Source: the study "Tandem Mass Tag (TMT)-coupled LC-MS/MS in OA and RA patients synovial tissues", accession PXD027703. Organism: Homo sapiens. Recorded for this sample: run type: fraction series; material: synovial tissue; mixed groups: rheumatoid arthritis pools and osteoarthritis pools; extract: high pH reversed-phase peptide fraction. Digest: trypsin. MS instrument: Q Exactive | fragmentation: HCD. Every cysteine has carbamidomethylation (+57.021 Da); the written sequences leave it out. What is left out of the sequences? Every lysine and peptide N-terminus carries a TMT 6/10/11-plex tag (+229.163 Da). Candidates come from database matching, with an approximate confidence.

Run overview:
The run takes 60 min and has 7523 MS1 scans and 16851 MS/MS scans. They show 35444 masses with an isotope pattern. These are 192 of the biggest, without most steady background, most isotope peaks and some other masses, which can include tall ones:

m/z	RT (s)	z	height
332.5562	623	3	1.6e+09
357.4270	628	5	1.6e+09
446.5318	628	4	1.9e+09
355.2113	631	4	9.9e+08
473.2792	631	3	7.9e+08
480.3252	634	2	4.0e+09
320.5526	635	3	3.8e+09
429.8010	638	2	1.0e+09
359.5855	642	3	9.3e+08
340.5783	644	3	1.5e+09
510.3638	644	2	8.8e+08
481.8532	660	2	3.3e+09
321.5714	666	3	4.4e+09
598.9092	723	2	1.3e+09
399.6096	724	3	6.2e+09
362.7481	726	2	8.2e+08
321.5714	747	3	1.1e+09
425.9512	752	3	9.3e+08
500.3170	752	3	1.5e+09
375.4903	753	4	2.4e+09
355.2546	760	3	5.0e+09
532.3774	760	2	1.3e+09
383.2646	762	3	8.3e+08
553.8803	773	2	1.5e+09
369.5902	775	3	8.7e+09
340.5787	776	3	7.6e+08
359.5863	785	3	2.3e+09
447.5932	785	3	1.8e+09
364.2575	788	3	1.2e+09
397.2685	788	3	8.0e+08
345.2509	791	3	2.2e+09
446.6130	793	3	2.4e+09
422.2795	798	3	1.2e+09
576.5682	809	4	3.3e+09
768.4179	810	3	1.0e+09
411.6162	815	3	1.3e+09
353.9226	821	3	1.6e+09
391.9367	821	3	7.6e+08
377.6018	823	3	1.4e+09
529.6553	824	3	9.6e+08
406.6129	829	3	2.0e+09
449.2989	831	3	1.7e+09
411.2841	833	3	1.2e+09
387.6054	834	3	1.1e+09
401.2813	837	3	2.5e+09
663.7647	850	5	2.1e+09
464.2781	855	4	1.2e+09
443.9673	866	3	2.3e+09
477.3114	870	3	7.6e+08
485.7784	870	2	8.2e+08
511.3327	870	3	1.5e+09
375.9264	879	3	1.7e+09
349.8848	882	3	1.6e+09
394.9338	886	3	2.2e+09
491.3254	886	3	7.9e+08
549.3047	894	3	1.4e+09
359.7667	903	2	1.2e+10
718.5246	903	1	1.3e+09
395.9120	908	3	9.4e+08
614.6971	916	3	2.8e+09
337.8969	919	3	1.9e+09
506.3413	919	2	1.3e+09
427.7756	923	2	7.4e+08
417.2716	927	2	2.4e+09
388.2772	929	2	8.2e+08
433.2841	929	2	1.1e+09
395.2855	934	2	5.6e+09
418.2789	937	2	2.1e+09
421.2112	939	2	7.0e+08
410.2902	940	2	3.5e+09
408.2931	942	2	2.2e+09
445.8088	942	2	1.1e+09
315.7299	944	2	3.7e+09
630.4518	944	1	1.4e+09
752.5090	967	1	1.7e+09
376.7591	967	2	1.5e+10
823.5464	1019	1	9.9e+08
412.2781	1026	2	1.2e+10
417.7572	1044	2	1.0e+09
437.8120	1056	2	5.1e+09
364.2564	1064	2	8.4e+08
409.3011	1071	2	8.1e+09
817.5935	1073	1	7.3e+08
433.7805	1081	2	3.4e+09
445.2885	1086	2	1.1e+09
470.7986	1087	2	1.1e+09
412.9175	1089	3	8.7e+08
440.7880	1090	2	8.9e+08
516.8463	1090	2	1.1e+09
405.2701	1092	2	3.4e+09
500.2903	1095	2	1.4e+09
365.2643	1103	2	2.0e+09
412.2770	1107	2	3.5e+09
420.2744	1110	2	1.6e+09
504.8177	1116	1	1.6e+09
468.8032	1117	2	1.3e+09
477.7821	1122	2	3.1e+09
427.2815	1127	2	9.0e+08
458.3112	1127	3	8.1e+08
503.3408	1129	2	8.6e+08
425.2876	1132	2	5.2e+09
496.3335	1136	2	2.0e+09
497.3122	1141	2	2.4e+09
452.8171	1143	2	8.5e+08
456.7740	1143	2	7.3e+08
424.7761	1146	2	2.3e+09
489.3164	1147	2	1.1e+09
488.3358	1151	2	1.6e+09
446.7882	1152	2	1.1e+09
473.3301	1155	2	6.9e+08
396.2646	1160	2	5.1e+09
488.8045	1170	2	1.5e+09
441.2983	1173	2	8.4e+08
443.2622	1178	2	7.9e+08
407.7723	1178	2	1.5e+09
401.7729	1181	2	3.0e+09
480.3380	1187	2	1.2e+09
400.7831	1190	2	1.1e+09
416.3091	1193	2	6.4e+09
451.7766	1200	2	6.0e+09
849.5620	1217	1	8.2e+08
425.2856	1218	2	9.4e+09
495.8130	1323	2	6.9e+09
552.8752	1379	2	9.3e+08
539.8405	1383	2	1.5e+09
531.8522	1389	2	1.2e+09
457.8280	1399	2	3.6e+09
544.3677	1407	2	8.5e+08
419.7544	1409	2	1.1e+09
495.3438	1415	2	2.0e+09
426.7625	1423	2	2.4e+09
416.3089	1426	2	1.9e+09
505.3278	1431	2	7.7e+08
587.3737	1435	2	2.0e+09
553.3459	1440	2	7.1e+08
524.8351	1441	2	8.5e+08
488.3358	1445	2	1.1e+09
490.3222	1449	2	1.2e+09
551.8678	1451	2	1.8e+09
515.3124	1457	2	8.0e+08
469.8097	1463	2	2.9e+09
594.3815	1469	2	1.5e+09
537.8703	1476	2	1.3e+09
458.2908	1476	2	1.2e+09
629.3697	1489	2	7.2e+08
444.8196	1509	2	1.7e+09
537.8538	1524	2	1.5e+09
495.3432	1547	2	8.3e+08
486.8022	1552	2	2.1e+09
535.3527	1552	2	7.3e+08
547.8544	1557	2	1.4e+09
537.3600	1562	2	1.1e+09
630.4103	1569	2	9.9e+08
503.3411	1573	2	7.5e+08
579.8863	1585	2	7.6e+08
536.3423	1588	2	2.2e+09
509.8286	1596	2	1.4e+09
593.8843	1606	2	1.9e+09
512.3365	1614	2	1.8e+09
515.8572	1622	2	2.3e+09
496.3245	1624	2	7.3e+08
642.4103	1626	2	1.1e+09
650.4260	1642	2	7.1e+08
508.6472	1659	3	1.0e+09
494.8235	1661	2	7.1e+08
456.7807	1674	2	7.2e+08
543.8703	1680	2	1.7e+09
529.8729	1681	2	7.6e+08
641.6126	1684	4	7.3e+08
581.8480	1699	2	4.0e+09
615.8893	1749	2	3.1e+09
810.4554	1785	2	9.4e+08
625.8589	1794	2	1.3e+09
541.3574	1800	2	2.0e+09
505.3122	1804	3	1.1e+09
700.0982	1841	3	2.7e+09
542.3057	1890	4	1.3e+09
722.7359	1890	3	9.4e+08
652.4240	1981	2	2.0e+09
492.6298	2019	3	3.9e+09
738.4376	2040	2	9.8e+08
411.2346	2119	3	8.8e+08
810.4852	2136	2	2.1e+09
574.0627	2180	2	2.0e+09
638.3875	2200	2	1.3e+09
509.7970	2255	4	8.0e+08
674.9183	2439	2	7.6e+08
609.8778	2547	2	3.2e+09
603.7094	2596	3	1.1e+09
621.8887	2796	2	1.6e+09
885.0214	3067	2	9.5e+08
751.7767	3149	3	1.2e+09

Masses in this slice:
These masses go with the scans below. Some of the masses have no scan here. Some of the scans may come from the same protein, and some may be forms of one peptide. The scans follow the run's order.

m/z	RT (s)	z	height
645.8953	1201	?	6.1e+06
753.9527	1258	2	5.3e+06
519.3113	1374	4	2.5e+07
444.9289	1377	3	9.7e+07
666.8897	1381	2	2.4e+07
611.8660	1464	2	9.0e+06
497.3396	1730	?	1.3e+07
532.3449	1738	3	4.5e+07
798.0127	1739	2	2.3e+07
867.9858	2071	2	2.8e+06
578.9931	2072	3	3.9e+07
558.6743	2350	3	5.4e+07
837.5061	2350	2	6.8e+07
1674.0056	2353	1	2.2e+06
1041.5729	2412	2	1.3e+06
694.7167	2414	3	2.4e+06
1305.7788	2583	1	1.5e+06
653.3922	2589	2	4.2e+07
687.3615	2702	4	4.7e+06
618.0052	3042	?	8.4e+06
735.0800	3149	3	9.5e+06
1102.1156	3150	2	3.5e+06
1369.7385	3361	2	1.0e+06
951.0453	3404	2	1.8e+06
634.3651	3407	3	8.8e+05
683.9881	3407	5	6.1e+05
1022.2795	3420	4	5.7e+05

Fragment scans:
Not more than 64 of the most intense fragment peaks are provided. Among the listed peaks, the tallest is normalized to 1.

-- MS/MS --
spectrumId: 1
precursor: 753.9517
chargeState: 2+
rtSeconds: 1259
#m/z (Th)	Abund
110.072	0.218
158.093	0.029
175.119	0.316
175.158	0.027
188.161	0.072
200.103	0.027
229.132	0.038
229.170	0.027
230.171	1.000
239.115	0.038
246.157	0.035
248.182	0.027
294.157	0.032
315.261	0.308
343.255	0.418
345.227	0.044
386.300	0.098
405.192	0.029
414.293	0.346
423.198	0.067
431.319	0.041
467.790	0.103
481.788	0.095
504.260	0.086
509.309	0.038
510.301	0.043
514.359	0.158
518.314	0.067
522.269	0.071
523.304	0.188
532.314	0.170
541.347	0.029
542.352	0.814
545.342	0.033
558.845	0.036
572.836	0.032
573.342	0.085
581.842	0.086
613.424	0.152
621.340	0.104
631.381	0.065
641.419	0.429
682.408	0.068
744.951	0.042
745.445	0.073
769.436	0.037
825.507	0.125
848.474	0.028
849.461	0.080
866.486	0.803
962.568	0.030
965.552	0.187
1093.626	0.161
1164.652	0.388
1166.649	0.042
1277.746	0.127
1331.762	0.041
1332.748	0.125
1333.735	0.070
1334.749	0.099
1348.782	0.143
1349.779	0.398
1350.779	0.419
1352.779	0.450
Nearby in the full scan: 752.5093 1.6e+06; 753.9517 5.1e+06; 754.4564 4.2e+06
Candidate: LAQVPSHTVVAR
How sure: 99%
Source protein: Serotransferrin (TF, P02787)
Peak labels: 230.171 -> whole tag | 542.352 -> b3 | 866.486 -> y8 | 641.419 -> b4 | 343.255 -> b1 | 1164.652 -> y11 | 414.293 -> b2 | 175.119 -> y1 | 315.261 -> a1 | 110.072 -> immonium H | 523.304 -> b8-H2O(2+) | 965.552 -> y9 | 532.314 -> b8(2+) | 1093.626 -> y10 | 514.359 -> a3 | 613.424 -> a4 | 825.507 -> b6 | 621.340 -> internal-PSHTVV | 386.300 -> a2 | 481.788 -> b7(2+) | 581.842 -> b9(2+) | 849.461 -> y8-NH3 | 745.445 -> precursor-NH3(2+) | 522.269 -> internal-PSHTV | 682.408 -> y6 | 423.198 -> internal-PSHT | 631.381 -> b10(2+) | 345.227 -> y3 | 744.951 -> precursor-H2O(2+) | 229.132 -> y2-NH3 | 239.115 -> internal-HT | 769.436 -> y7 | 246.157 -> y2 | 545.342 -> y5 | 572.836 -> b9-H2O(2+) | 962.568 -> b7 | 158.093 -> y1-NH3 | 848.474 -> y8-H2O | 200.103 -> internal-AQ

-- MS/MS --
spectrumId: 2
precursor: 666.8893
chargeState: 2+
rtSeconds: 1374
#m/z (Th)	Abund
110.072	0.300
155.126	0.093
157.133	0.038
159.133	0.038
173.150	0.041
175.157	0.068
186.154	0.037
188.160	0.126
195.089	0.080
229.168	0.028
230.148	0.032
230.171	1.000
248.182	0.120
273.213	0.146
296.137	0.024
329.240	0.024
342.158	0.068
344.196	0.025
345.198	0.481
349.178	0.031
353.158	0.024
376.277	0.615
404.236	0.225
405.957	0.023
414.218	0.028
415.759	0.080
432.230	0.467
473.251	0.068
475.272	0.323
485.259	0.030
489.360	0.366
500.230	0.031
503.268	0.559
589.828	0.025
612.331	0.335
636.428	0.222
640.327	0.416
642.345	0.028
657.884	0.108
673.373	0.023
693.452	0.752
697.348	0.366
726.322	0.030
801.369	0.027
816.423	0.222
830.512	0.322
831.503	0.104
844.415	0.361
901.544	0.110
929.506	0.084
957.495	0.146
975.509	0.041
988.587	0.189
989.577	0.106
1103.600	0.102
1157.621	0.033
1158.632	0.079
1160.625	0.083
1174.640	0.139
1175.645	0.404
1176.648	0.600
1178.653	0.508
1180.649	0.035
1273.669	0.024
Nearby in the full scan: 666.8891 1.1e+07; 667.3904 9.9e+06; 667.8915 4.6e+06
Candidate: DSAHGFLK
How sure: 99%
Source protein: Serotransferrin (TF, P02787)
Peak labels: 230.171 -> whole tag | 693.452 -> y4 | 376.277 -> y1 | 503.268 -> b3 | 345.198 -> b1 | 432.230 -> b2 | 640.327 -> b4 | 489.360 -> y2 | 697.348 -> b5 | 844.415 -> b6 | 612.331 -> a4 | 475.272 -> a3 | 830.512 -> y5 | 110.072 -> immonium H | 404.236 -> a2 | 636.428 -> y3 | 816.423 -> a6 | 988.587 -> y7 | 957.495 -> b7 | 901.544 -> y6 | 657.884 -> precursor-H2O(2+) | 929.506 -> a7 | 415.759 -> y5(2+) | 195.089 -> internal-HG | 342.158 -> internal-HGF | 349.178 -> b5(2+) | 485.259 -> b3-H2O | 414.218 -> b2-H2O | 296.137 -> internal-SAH | 353.158 -> internal-SAHG

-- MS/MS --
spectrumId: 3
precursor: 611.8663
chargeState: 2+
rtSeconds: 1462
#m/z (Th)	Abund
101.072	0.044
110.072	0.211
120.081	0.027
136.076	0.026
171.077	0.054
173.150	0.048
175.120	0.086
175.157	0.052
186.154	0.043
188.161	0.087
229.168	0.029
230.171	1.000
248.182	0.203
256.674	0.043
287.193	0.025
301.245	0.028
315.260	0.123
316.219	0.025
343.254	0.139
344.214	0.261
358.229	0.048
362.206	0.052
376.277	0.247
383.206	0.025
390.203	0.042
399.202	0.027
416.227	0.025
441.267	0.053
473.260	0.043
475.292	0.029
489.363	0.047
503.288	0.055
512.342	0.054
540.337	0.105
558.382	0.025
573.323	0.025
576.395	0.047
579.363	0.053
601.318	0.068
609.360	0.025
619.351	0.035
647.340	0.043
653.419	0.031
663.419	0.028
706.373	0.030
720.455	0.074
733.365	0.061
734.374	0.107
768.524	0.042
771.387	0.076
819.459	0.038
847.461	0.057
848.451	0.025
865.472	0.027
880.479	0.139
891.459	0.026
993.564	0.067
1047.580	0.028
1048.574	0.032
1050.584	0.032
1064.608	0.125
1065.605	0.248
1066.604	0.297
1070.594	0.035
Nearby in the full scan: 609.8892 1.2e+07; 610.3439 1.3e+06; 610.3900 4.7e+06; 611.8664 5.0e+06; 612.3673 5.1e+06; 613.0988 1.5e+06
Candidate: LCGSSLK
How sure: 99%
Source protein: Complement component C7 (C7, P10643)
Peak labels: 230.171 -> whole tag | 376.277 -> y1 | 343.254 -> b1 | 880.479 -> y6 | 315.260 -> a1 | 734.374 -> b5 | 720.455 -> y5 | 847.461 -> b6 | 503.288 -> b2 | 576.395 -> y3 | 489.363 -> y2 | 647.340 -> b4 | 819.459 -> a6 | 619.351 -> a4 | 475.292 -> a2 | 663.419 -> y4 | 558.382 -> y3-H2O

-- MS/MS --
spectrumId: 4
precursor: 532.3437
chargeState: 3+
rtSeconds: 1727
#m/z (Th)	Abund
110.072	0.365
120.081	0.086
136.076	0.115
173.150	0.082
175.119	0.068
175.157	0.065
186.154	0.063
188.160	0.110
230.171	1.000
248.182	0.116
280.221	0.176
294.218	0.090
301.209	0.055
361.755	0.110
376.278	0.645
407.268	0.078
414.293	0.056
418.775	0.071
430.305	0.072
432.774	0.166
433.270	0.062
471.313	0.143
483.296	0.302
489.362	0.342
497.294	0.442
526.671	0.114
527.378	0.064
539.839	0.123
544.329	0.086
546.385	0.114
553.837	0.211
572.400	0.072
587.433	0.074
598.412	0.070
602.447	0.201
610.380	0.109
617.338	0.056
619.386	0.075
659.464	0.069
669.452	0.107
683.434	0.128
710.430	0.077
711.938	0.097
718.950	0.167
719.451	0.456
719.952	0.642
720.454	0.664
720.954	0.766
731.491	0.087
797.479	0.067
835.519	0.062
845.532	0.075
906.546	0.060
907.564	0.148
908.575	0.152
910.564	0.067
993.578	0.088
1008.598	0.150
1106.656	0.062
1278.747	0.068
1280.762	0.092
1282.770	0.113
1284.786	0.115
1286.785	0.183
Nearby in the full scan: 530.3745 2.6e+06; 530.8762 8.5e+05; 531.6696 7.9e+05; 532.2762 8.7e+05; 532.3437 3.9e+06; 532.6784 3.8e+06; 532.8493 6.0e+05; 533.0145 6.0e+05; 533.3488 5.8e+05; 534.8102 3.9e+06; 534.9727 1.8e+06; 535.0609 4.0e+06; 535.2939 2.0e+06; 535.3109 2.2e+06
Candidate: KYNELLK
How sure: 98%
Source protein: Clusterin (CLU, P10909)
Peak labels: 230.171 -> whole tag | 376.278 -> y1 | 497.294 -> b4(2+) | 489.362 -> y2 | 553.837 -> b5(2+) | 602.447 -> y3 | 432.774 -> b3(2+) | 1008.598 -> y6 | 136.076 -> immonium Y | 526.671 -> precursor-NH3(3+) | 610.380 -> b6(2+) | 294.218 -> b1(2+) | 993.578 -> b4 | 731.491 -> y4 | 845.532 -> y5 | 587.433 -> b1

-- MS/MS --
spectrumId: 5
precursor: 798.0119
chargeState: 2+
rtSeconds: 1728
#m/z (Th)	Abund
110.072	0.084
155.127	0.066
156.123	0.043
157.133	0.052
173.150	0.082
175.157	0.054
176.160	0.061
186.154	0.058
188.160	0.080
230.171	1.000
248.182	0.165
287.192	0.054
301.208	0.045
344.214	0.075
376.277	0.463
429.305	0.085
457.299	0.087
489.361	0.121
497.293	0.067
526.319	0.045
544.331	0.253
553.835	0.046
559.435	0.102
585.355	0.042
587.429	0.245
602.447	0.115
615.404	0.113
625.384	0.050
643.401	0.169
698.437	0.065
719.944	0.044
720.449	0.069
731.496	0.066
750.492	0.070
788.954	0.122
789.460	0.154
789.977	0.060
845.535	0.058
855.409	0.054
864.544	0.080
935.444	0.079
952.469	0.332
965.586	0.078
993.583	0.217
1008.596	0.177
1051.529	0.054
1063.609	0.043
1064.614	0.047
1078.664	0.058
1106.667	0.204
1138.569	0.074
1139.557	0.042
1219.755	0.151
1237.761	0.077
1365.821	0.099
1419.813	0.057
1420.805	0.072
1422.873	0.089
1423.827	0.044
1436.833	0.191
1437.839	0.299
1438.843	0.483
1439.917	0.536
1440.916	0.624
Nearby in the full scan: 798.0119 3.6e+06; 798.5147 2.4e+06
Same neutral mass as scan 4, at another charge and at about the same time. Recurring here: scan 4's b4(2+), b5(2+), y1, y2, y3, y4, y5 and y6.
Candidate: KYNELLK
How sure: 90%
Not ruled out: KYENILK (prob. 5%)
More than one peptide fits the precursor and some of the fragments.
Source protein: Clusterin (CLU, P10909)
Peak labels (first sequence): 230.171 -> whole tag | 376.277 -> y1 | 587.429 -> b1 | 993.583 -> b4 | 1106.667 -> b5 | 1008.596 -> y6 | 1219.755 -> b6 | 489.361 -> y2 | 602.447 -> y3 | 559.435 -> a1 | 864.544 -> b3 | 965.586 -> a4 | 750.492 -> b2 | 497.293 -> b4(2+) | 731.496 -> y4 | 845.535 -> y5 | 1078.664 -> a5 | 553.835 -> b5(2+)

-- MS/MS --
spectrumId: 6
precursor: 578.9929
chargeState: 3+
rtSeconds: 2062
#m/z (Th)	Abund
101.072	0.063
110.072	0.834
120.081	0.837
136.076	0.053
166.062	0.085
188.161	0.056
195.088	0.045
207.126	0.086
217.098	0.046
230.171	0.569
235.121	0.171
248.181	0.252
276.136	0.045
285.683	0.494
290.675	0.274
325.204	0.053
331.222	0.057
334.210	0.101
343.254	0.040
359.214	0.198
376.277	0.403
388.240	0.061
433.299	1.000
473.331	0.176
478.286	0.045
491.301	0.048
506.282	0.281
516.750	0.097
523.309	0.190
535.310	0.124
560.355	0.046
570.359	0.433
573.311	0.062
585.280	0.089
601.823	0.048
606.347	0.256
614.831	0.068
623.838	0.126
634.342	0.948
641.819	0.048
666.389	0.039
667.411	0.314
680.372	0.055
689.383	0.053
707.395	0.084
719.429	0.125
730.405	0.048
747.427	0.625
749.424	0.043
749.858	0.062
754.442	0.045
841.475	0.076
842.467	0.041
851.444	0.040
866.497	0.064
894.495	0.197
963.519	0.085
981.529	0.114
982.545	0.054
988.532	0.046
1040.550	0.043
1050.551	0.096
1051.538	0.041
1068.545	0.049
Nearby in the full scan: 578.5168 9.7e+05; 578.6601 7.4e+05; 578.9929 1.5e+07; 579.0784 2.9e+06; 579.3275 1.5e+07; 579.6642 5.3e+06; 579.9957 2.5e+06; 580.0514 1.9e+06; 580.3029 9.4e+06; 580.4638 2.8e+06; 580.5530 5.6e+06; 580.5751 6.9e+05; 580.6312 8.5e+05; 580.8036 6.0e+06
Candidate: EFQLFSSPHGK
How sure: 99%
Source protein: Serotransferrin (TF, P02787)
Peak labels: 433.299 -> y2 | 634.342 -> b3 | 120.081 -> immonium F | 110.072 -> immonium H | 747.427 -> b4 | 230.171 -> whole tag | 285.683 -> y3(2+) | 570.359 -> y3 | 376.277 -> y1 | 667.411 -> y4 | 506.282 -> b2 | 606.347 -> a3 | 359.214 -> b1 | 894.495 -> b5 | 235.121 -> internal-PH | 719.429 -> a4 | 981.529 -> b6 | 334.210 -> y4(2+) | 1050.551 -> b7-H2O | 207.126 -> internal-PH-CO | 963.519 -> b6-H2O | 841.475 -> y6 | 866.497 -> a5 | 101.072 -> immonium Q | 331.222 -> a1 | 680.372 -> y10-NH3(2+) | 730.405 -> b4-NH3 | 276.136 -> internal-FQ | 478.286 -> a2 | 754.442 -> y5 | 195.088 -> internal-HG | 1051.538 -> b7-NH3

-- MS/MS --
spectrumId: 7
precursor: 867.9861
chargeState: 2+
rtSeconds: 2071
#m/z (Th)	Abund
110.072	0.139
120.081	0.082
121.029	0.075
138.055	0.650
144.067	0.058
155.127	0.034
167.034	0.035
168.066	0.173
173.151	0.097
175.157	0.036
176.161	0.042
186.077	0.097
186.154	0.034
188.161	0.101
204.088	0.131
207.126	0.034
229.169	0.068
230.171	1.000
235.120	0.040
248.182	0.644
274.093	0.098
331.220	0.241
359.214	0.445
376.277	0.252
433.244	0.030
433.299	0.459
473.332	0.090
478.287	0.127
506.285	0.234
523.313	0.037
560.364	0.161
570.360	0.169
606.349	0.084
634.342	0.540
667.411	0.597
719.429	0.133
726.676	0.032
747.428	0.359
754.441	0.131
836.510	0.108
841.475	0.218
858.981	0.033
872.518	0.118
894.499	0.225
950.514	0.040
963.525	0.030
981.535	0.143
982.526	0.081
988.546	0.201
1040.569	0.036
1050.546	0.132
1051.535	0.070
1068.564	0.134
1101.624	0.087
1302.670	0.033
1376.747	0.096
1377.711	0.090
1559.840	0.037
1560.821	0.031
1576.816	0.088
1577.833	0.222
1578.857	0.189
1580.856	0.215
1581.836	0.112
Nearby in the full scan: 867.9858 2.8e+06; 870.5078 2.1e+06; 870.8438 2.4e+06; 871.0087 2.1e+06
The same neutral mass as scan 6, at another charge and at about the same time. The peaks in common include that scan's b5, b6, y1, y2, y3, y4, y5 and y6.
Candidate: EFQLFSSPHGK
How sure: 99%
Source protein: Serotransferrin (TF, P02787)
Peak labels: 230.171 -> whole tag | 667.411 -> y4 | 634.342 -> b3 | 433.299 -> y2 | 359.214 -> b1 | 747.428 -> b4 | 376.277 -> y1 | 331.220 -> a1 | 506.285 -> b2 | 894.499 -> b5 | 841.475 -> y6 | 988.546 -> y7 | 570.360 -> y3 | 981.535 -> b6 | 110.072 -> immonium H | 1068.564 -> b7 | 719.429 -> a4 | 1050.546 -> b7-H2O | 754.441 -> y5 | 478.287 -> a2 | 1376.747 -> y10 | 1101.624 -> y8 | 606.349 -> a3 | 120.081 -> immonium F | 1051.535 -> b7-NH3 | 235.120 -> internal-PH | 1040.569 -> a7 | 207.126 -> internal-PH-CO | 1302.670 -> b9 | 858.981 -> precursor-H2O(2+) | 963.525 -> b6-H2O

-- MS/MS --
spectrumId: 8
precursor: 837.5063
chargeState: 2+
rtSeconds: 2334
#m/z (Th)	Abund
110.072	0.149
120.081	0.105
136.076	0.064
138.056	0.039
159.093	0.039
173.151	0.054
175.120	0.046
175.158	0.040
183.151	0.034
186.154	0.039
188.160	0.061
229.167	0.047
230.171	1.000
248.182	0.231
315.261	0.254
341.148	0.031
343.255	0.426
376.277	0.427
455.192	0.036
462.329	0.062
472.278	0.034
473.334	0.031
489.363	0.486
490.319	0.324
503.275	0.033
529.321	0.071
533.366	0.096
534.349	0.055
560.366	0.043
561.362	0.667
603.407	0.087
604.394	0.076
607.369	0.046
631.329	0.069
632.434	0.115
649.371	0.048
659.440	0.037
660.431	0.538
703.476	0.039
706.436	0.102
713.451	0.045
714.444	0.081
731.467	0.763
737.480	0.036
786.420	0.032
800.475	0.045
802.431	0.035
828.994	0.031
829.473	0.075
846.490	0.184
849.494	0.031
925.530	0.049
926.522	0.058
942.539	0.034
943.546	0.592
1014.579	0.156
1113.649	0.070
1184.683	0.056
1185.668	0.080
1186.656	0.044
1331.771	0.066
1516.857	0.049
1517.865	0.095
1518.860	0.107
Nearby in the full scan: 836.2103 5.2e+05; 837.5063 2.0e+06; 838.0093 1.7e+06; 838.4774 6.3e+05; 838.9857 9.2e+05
Candidate: LFAVAPNQN[Deamidated]LK
How sure: 85%
Not ruled out: LFAVAPNQ[Deamidated]NLK (prob. 5%); LFAVAPN[Deamidated]QNLK (prob. 5%)
These differ only in where the modification sits.
Source protein: Collagen alpha-2(VI) chain (COL6A2, P12110)
Peak labels (first sequence): 230.171 -> whole tag | 731.467 -> b5 | 561.362 -> b3 | 943.546 -> y6 | 660.431 -> b4 | 489.363 -> y2 | 376.277 -> y1 | 343.255 -> b1 | 490.319 -> b2 | 315.261 -> a1 | 846.490 -> y5 | 1014.579 -> y7 | 632.434 -> a4 | 120.081 -> immonium F | 533.366 -> a3 | 604.394 -> y3 | 829.473 -> y5-NH3 | 1113.649 -> y8 | 1331.771 -> y10 | 462.329 -> a2 | 926.522 -> y6-NH3 | 1184.683 -> y9 | 925.530 -> b7-NH3 | 713.451 -> b5-H2O | 703.476 -> a5 | 455.192 -> internal-PNQN[Deamidated] | 472.278 -> y6(2+) | 828.994 -> precursor-NH3(2+)

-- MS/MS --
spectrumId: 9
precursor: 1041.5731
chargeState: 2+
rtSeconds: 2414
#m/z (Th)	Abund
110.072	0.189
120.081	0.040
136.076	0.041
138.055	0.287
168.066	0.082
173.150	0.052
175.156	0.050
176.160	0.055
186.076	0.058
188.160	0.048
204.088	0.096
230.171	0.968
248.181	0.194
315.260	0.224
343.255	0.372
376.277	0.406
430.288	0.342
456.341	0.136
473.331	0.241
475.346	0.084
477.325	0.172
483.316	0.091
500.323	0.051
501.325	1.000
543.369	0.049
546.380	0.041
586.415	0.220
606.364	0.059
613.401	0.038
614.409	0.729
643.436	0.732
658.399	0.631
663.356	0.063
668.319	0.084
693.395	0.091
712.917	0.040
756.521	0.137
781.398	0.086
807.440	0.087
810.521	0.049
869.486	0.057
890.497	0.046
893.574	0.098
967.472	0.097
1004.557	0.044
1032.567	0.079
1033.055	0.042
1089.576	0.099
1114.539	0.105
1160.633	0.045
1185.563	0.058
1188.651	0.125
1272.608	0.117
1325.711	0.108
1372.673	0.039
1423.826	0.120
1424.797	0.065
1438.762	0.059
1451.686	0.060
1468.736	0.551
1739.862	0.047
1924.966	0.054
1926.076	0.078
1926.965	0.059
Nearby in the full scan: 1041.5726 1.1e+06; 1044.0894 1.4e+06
Candidate: LSAIPVSAFCNSETK
How sure: 99%
Source protein: Kynurenine--oxoglutarate transaminase 3 (KYAT3, Q6YP21)
Peak labels: 501.325 -> b3 | 230.171 -> whole tag | 614.409 -> b4 | 1468.736 -> y11 | 376.277 -> y1 | 343.255 -> b1 | 430.288 -> b2 | 473.331 -> a3 | 315.260 -> a1 | 586.415 -> a4 | 477.325 -> y2 | 1272.608 -> y9 | 1114.539 -> y7 | 967.472 -> y6 | 693.395 -> y4 | 483.316 -> b3-H2O | 807.440 -> y5 | 1032.567 -> precursor-H2O(2+) | 1451.686 -> y11-NH3 | 606.364 -> y3 | 1185.563 -> y8 | 810.521 -> b6 | 1739.862 -> y14 | 1033.055 -> precursor-NH3(2+) | 120.081 -> immonium F

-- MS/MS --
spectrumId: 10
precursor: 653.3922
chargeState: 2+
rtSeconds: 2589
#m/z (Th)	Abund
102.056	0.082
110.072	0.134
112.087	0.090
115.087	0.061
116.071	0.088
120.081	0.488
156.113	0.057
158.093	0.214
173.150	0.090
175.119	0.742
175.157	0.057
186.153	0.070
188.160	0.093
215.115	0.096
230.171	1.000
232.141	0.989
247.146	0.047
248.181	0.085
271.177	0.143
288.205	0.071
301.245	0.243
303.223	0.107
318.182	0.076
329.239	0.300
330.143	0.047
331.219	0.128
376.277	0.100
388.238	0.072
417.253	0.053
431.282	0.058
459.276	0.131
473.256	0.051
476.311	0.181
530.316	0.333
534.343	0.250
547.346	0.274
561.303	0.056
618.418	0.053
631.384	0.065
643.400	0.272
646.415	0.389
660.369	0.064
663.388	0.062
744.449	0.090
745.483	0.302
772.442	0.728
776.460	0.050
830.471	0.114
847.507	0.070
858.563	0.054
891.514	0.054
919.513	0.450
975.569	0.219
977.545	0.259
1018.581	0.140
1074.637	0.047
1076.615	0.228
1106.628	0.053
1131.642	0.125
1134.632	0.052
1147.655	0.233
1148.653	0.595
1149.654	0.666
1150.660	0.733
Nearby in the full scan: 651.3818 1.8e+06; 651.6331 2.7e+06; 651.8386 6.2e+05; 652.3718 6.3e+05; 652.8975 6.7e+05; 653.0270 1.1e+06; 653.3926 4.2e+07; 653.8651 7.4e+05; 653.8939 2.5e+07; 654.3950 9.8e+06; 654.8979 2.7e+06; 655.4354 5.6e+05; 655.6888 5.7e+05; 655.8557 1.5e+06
Candidate: VFAVVITDGR
How sure: 99%
Source protein: Collagen alpha-2(VI) chain (COL6A2, P12110)
Peak labels: 230.171 -> whole tag | 232.141 -> y2 | 175.119 -> y1 | 120.081 -> immonium F | 646.415 -> b4 | 745.483 -> b5 | 329.239 -> b1 | 547.346 -> b3 | 977.545 -> y9 | 301.245 -> a1 | 158.093 -> y1-NH3 | 476.311 -> b2 | 830.471 -> y8 | 215.115 -> y2-NH3 | 112.087 -> immonium R-NH3 | 318.182 -> internal-FAV | 660.369 -> y6 | 561.303 -> y5 | 858.563 -> b6 | 618.418 -> a4 | 417.253 -> internal-FAVV | 330.143 -> y3-NH3 | 1074.637 -> b8

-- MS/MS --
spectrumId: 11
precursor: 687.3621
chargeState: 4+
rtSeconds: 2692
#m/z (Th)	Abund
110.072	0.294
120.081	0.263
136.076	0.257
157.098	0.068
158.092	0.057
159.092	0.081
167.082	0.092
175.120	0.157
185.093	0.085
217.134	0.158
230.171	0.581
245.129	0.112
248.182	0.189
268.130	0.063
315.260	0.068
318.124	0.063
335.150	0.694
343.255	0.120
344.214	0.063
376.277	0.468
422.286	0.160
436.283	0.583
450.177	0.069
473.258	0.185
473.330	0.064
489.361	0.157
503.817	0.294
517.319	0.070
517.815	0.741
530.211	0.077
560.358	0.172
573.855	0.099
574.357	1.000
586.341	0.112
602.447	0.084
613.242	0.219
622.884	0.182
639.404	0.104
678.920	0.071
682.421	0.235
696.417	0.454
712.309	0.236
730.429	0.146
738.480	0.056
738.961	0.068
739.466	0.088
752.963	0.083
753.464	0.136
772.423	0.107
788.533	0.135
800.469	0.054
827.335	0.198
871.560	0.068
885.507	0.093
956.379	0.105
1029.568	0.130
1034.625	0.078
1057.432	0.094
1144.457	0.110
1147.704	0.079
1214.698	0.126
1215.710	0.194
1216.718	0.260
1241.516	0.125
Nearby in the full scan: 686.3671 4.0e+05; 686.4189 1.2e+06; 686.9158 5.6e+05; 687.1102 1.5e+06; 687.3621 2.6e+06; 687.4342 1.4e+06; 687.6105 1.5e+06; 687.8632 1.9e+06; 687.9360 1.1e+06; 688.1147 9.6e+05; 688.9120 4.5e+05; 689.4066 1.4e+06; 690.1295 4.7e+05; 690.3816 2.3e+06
Candidate: KFHYLPFLPSTEDVYDCR with an M+1 precursor
How sure: 99%
Source protein: HLA class II histocompatibility antigen, DR alpha chain (HLA-DRA, P01903)
Peak labels: 574.357 -> b5(2+) | 517.815 -> b4(2+) | 335.150 -> y2 | 436.283 -> b3(2+) | 230.171 -> whole tag | 696.417 -> b7(2+) | 110.072 -> immonium H | 120.081 -> immonium F | 136.076 -> immonium Y | 712.309 -> y5 | 613.242 -> y4 | 827.335 -> y6 | 622.884 -> b6(2+) | 217.134 -> internal-PF-CO | 175.120 -> y1 | 753.464 -> b8(2+) 13C | 1241.516 -> y10 | 245.129 -> internal-PF | 1144.457 -> y9 | 956.379 -> y7 | 1057.432 -> y8 | 167.082 -> internal-PS-H2O | 185.093 -> internal-PS | 752.963 -> b8(2+) | 1147.704 -> b5 | 1034.625 -> b4 | 530.211 -> internal-PSTED | 450.177 -> y3 | 871.560 -> b3 | 157.098 -> internal-PS-CO | 318.124 -> y2-NH3 | 158.092 -> y1-NH3

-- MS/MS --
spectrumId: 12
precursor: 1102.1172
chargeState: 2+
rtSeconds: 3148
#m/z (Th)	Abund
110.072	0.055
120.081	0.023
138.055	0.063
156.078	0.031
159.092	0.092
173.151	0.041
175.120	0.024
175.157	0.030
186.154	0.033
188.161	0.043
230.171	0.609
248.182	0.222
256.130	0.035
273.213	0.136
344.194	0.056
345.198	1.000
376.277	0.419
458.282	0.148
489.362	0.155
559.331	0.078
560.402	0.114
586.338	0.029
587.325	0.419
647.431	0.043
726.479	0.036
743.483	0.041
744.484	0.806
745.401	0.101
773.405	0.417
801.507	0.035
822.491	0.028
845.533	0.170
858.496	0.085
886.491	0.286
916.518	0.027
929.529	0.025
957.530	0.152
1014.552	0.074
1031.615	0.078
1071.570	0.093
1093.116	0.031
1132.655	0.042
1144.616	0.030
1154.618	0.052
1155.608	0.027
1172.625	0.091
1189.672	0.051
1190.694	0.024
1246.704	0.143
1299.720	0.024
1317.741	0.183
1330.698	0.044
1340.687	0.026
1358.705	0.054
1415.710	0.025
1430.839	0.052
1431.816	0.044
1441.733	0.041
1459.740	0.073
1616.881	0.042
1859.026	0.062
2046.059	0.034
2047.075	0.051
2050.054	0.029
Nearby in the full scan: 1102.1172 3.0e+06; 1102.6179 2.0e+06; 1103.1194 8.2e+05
Candidate: N[Deamidated]LEWIAGGTWTPSALK
How sure: 99%
Source protein: Collagen alpha-2(VI) chain (COL6A2, P12110)
Peak labels: 345.198 -> b1 | 744.484 -> y5 | 230.171 -> whole tag | 376.277 -> y1 | 587.325 -> b3 | 773.405 -> b4 | 886.491 -> b5 | 1317.741 -> y11 | 845.533 -> y6 | 489.362 -> y2 | 957.530 -> b6 | 458.282 -> b2 | 1246.704 -> y10 | 560.402 -> y3 | 1071.570 -> b8 | 159.092 -> immonium W | 1172.625 -> b9 | 858.496 -> a5 | 559.331 -> a3 | 1031.615 -> y7 | 1014.552 -> b7 | 1459.740 -> b11 | 1859.026 -> y15 | 1358.705 -> b10 | 1154.618 -> b9-H2O | 1430.839 -> y12 | 1189.672 -> y9 | 1330.698 -> a10 | 647.431 -> y4 | 1132.655 -> y8 | 1441.733 -> b11-H2O | 726.479 -> y5-H2O | 256.130 -> internal-PSA | 1093.116 -> precursor-H2O(2+) | 1144.616 -> a9 | 586.338 -> y9-H2O(2+) | 1340.687 -> b10-H2O | 929.529 -> a6 | 1299.720 -> y11-H2O

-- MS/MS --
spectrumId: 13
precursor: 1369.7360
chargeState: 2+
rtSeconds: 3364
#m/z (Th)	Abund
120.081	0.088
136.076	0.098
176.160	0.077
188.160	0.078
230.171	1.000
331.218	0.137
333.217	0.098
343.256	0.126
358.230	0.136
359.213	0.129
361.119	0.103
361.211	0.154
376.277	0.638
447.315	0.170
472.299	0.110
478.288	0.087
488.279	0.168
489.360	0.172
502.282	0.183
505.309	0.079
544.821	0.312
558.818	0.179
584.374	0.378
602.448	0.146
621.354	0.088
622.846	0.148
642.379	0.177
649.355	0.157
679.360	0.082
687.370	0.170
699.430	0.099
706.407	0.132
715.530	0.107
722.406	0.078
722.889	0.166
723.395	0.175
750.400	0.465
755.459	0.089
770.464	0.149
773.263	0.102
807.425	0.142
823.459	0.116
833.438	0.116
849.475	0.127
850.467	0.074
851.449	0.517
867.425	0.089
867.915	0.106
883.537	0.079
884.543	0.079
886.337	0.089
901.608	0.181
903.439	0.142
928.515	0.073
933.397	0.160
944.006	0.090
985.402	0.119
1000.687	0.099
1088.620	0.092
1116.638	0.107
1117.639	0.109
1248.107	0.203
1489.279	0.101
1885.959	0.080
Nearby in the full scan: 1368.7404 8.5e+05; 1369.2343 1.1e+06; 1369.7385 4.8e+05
Candidate: ELLNALFSNPMDDNLICAVK with an M+3 precursor
How sure: 80%
Source protein: Polyadenylate-binding protein-interacting protein 1 (PAIP1, Q9H074), if the peptide is right
Peak labels: 230.171 -> whole tag | 376.277 -> y1 | 770.464 -> b5 | 331.218 -> a1 | 706.407 -> y4 | 359.213 -> b1 | 472.299 -> b2 | 1117.639 -> b8 | 699.430 -> b4 | 120.081 -> immonium F | 884.543 -> b6 13C | 883.537 -> b6

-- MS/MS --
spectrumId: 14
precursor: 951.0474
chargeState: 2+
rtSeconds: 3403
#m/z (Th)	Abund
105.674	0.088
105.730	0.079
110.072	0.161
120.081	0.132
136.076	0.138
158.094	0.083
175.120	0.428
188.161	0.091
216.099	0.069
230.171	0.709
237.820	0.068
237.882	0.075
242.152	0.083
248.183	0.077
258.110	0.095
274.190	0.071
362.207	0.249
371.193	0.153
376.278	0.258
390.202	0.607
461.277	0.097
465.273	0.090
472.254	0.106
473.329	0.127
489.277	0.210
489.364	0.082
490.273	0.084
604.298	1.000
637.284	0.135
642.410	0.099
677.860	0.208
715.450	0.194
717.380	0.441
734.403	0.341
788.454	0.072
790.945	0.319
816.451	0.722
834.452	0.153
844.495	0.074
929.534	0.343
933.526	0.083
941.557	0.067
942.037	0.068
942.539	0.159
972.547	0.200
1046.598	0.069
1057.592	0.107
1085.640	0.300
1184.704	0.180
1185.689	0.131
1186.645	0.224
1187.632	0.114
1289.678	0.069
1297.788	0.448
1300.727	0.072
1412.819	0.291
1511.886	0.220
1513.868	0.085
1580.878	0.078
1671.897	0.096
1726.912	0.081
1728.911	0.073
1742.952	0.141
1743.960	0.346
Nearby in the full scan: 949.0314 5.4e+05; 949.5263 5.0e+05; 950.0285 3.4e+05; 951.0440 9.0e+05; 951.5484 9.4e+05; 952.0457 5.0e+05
Candidate: CVDLVIQELINTVR
How sure: 99%
Source protein: Dynamin-2 (DNM2, P50570)
Peak labels: 604.298 -> b3 | 816.451 -> b5 | 230.171 -> whole tag | 390.202 -> b1 | 1297.788 -> y11 | 717.380 -> b4 | 175.120 -> y1 | 929.534 -> b6 | 1085.640 -> y9 | 1412.819 -> b10 | 362.207 -> a1 | 1186.645 -> b8 | 1511.886 -> y13 | 489.277 -> b2 | 972.547 -> y8 | 715.450 -> y6 | 1184.704 -> y10 | 942.539 -> precursor-NH3(2+) | 371.193 -> internal-IQE | 1057.592 -> b7 | 472.254 -> y4-NH3 | 461.277 -> a2 | 258.110 -> internal-QE | 158.094 -> y1-NH3 | 242.152 -> internal-IQ | 844.495 -> y7 | 788.454 -> a5 | 274.190 -> y2 | 216.099 -> internal-NT | 942.037 -> precursor-H2O(2+)

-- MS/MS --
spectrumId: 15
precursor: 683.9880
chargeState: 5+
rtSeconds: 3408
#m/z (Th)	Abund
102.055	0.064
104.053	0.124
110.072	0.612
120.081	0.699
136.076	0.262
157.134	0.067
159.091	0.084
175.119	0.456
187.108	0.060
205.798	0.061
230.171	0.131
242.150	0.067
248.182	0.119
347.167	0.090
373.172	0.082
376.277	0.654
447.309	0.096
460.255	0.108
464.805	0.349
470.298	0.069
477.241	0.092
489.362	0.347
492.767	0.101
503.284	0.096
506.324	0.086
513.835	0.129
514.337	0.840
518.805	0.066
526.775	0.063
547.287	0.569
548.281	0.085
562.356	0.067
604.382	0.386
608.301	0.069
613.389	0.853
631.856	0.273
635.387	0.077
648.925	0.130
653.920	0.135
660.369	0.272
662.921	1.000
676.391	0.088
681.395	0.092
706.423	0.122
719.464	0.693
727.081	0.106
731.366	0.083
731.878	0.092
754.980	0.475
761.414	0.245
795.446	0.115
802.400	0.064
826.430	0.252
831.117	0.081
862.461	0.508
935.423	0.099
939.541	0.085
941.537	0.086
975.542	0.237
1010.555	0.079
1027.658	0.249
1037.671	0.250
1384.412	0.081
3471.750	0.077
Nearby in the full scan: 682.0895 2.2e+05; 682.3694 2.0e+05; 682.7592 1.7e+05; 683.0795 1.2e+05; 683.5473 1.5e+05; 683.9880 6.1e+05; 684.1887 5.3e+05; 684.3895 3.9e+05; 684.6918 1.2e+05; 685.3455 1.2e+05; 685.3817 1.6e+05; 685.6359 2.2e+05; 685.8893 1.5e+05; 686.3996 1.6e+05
Candidate: KQNVVPTVLALGSDVDMDVLTTLSLGDR with an M+1 precursor
How sure: 99%
Source protein: Collagen alpha-2(VI) chain (COL6A2, P12110)
Peak labels: 662.921 -> b8(2+) | 613.389 -> b7(2+) | 514.337 -> b5(2+) | 719.464 -> b9(2+) | 547.287 -> y5 | 862.461 -> y8 | 754.980 -> b10(2+) | 175.119 -> y1 | 604.382 -> b7-H2O(2+) | 464.805 -> b4(2+) | 660.369 -> y6 | 1027.658 -> b5 | 761.414 -> y7 | 975.542 -> y9 | 653.920 -> b8-H2O(2+) | 230.171 -> whole tag | 104.053 -> immonium M | 460.255 -> y4 | 347.167 -> y3 | 373.172 -> internal-LGSD | 242.150 -> internal-ALG

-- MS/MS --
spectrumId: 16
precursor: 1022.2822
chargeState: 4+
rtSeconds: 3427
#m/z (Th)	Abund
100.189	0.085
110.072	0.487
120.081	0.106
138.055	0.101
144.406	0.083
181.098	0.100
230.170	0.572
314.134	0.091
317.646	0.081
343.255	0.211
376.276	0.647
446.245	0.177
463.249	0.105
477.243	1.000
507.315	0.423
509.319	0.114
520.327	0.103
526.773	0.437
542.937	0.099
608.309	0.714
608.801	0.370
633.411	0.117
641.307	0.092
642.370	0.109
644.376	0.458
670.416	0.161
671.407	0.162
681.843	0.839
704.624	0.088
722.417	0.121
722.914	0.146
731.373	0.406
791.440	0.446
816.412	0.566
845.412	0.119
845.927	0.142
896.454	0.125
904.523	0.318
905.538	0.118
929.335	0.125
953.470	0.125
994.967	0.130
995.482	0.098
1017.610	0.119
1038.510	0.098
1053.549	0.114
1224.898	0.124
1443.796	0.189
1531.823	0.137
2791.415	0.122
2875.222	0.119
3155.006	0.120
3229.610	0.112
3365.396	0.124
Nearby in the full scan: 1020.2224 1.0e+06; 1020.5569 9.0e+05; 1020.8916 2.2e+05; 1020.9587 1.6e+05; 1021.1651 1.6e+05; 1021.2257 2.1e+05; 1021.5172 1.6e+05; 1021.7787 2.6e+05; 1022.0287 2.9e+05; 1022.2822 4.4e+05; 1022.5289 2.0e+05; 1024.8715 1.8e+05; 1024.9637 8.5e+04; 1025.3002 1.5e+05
Candidate: TDCPIHVYFVLDTSESVTMQSPTDILLFHMK with an M+3 precursor
How sure: 90%
Source protein: Collagen alpha-2(VI) chain (COL6A2, P12110)
Peak labels: 477.243 -> b6(2+) | 681.843 -> b9(2+) | 608.309 -> b8(2+) | 376.276 -> y1 | 230.170 -> whole tag | 816.412 -> b5 | 110.072 -> immonium H | 644.376 -> y3 | 791.440 -> y4 | 526.773 -> b7(2+) | 507.315 -> y2 | 731.373 -> b10(2+) | 904.523 -> y5 | 446.245 -> b2 | 722.914 -> y10(2+) 13C | 953.470 -> b6 | 722.417 -> y10(2+) | 1017.610 -> y6 | 120.081 -> immonium F | 1038.510 -> b16-H2O(2+) | 314.134 -> internal-PTD

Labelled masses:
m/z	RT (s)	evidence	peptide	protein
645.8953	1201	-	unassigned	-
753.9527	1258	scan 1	LAQVPSHTVVAR	TF
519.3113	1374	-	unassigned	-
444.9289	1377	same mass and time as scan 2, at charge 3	DSAHGFLK	TF
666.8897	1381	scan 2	DSAHGFLK	TF
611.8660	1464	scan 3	LCGSSLK	C7
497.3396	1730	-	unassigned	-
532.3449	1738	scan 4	KYNELLK	CLU
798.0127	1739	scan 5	KYNELLK	CLU
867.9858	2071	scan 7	EFQLFSSPHGK	TF
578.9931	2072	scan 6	EFQLFSSPHGK	TF
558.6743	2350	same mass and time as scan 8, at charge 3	LFAVAPNQN[Deamidated]LK (site uncertain)	COL6A2
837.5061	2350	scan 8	LFAVAPNQN[Deamidated]LK (site uncertain)	COL6A2
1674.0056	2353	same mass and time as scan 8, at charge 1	LFAVAPNQN[Deamidated]LK (site uncertain)	COL6A2
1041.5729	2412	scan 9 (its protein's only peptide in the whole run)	LSAIPVSAFCNSETK	KYAT3 (rests on one peptide)
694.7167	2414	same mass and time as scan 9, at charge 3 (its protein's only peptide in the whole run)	LSAIPVSAFCNSETK	KYAT3 (rests on one peptide)
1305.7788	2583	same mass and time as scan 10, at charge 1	VFAVVITDGR	COL6A2
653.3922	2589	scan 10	VFAVVITDGR	COL6A2
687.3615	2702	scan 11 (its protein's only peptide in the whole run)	KFHYLPFLPSTEDVYDCR with an M+1 precursor	HLA-DRA (rests on one peptide)
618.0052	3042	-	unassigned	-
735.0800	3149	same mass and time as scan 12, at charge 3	N[Deamidated]LEWIAGGTWTPSALK	COL6A2
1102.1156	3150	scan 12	N[Deamidated]LEWIAGGTWTPSALK	COL6A2
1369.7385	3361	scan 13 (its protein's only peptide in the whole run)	ELLNALFSNPMDDNLICAVK with an M+3 precursor (uncertain)	PAIP1, if the peptide is right (rests on one peptide)
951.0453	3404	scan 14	CVDLVIQELINTVR	DNM2
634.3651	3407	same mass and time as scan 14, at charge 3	CVDLVIQELINTVR	DNM2
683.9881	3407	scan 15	KQNVVPTVLALGSDVDMDVLTTLSLGDR with an M+1 precursor	COL6A2
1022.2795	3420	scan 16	TDCPIHVYFVLDTSESVTMQSPTDILLFHMK with an M+3 precursor	COL6A2

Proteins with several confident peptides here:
- Scans 1, 2, 6 and 7: 3 peptides of Serotransferrin (TF, P02787). These scans cover residues 262-273, 300-310 and 316-323 of its 698 residues.
- Scans 8, 10, 12, 15 and 16: 5 peptides of Collagen alpha-2(VI) chain (COL6A2, P12110). These scans cover residues 41-71, 187-197, 693-708, 725-734 and 966-993 of its 1019 residues.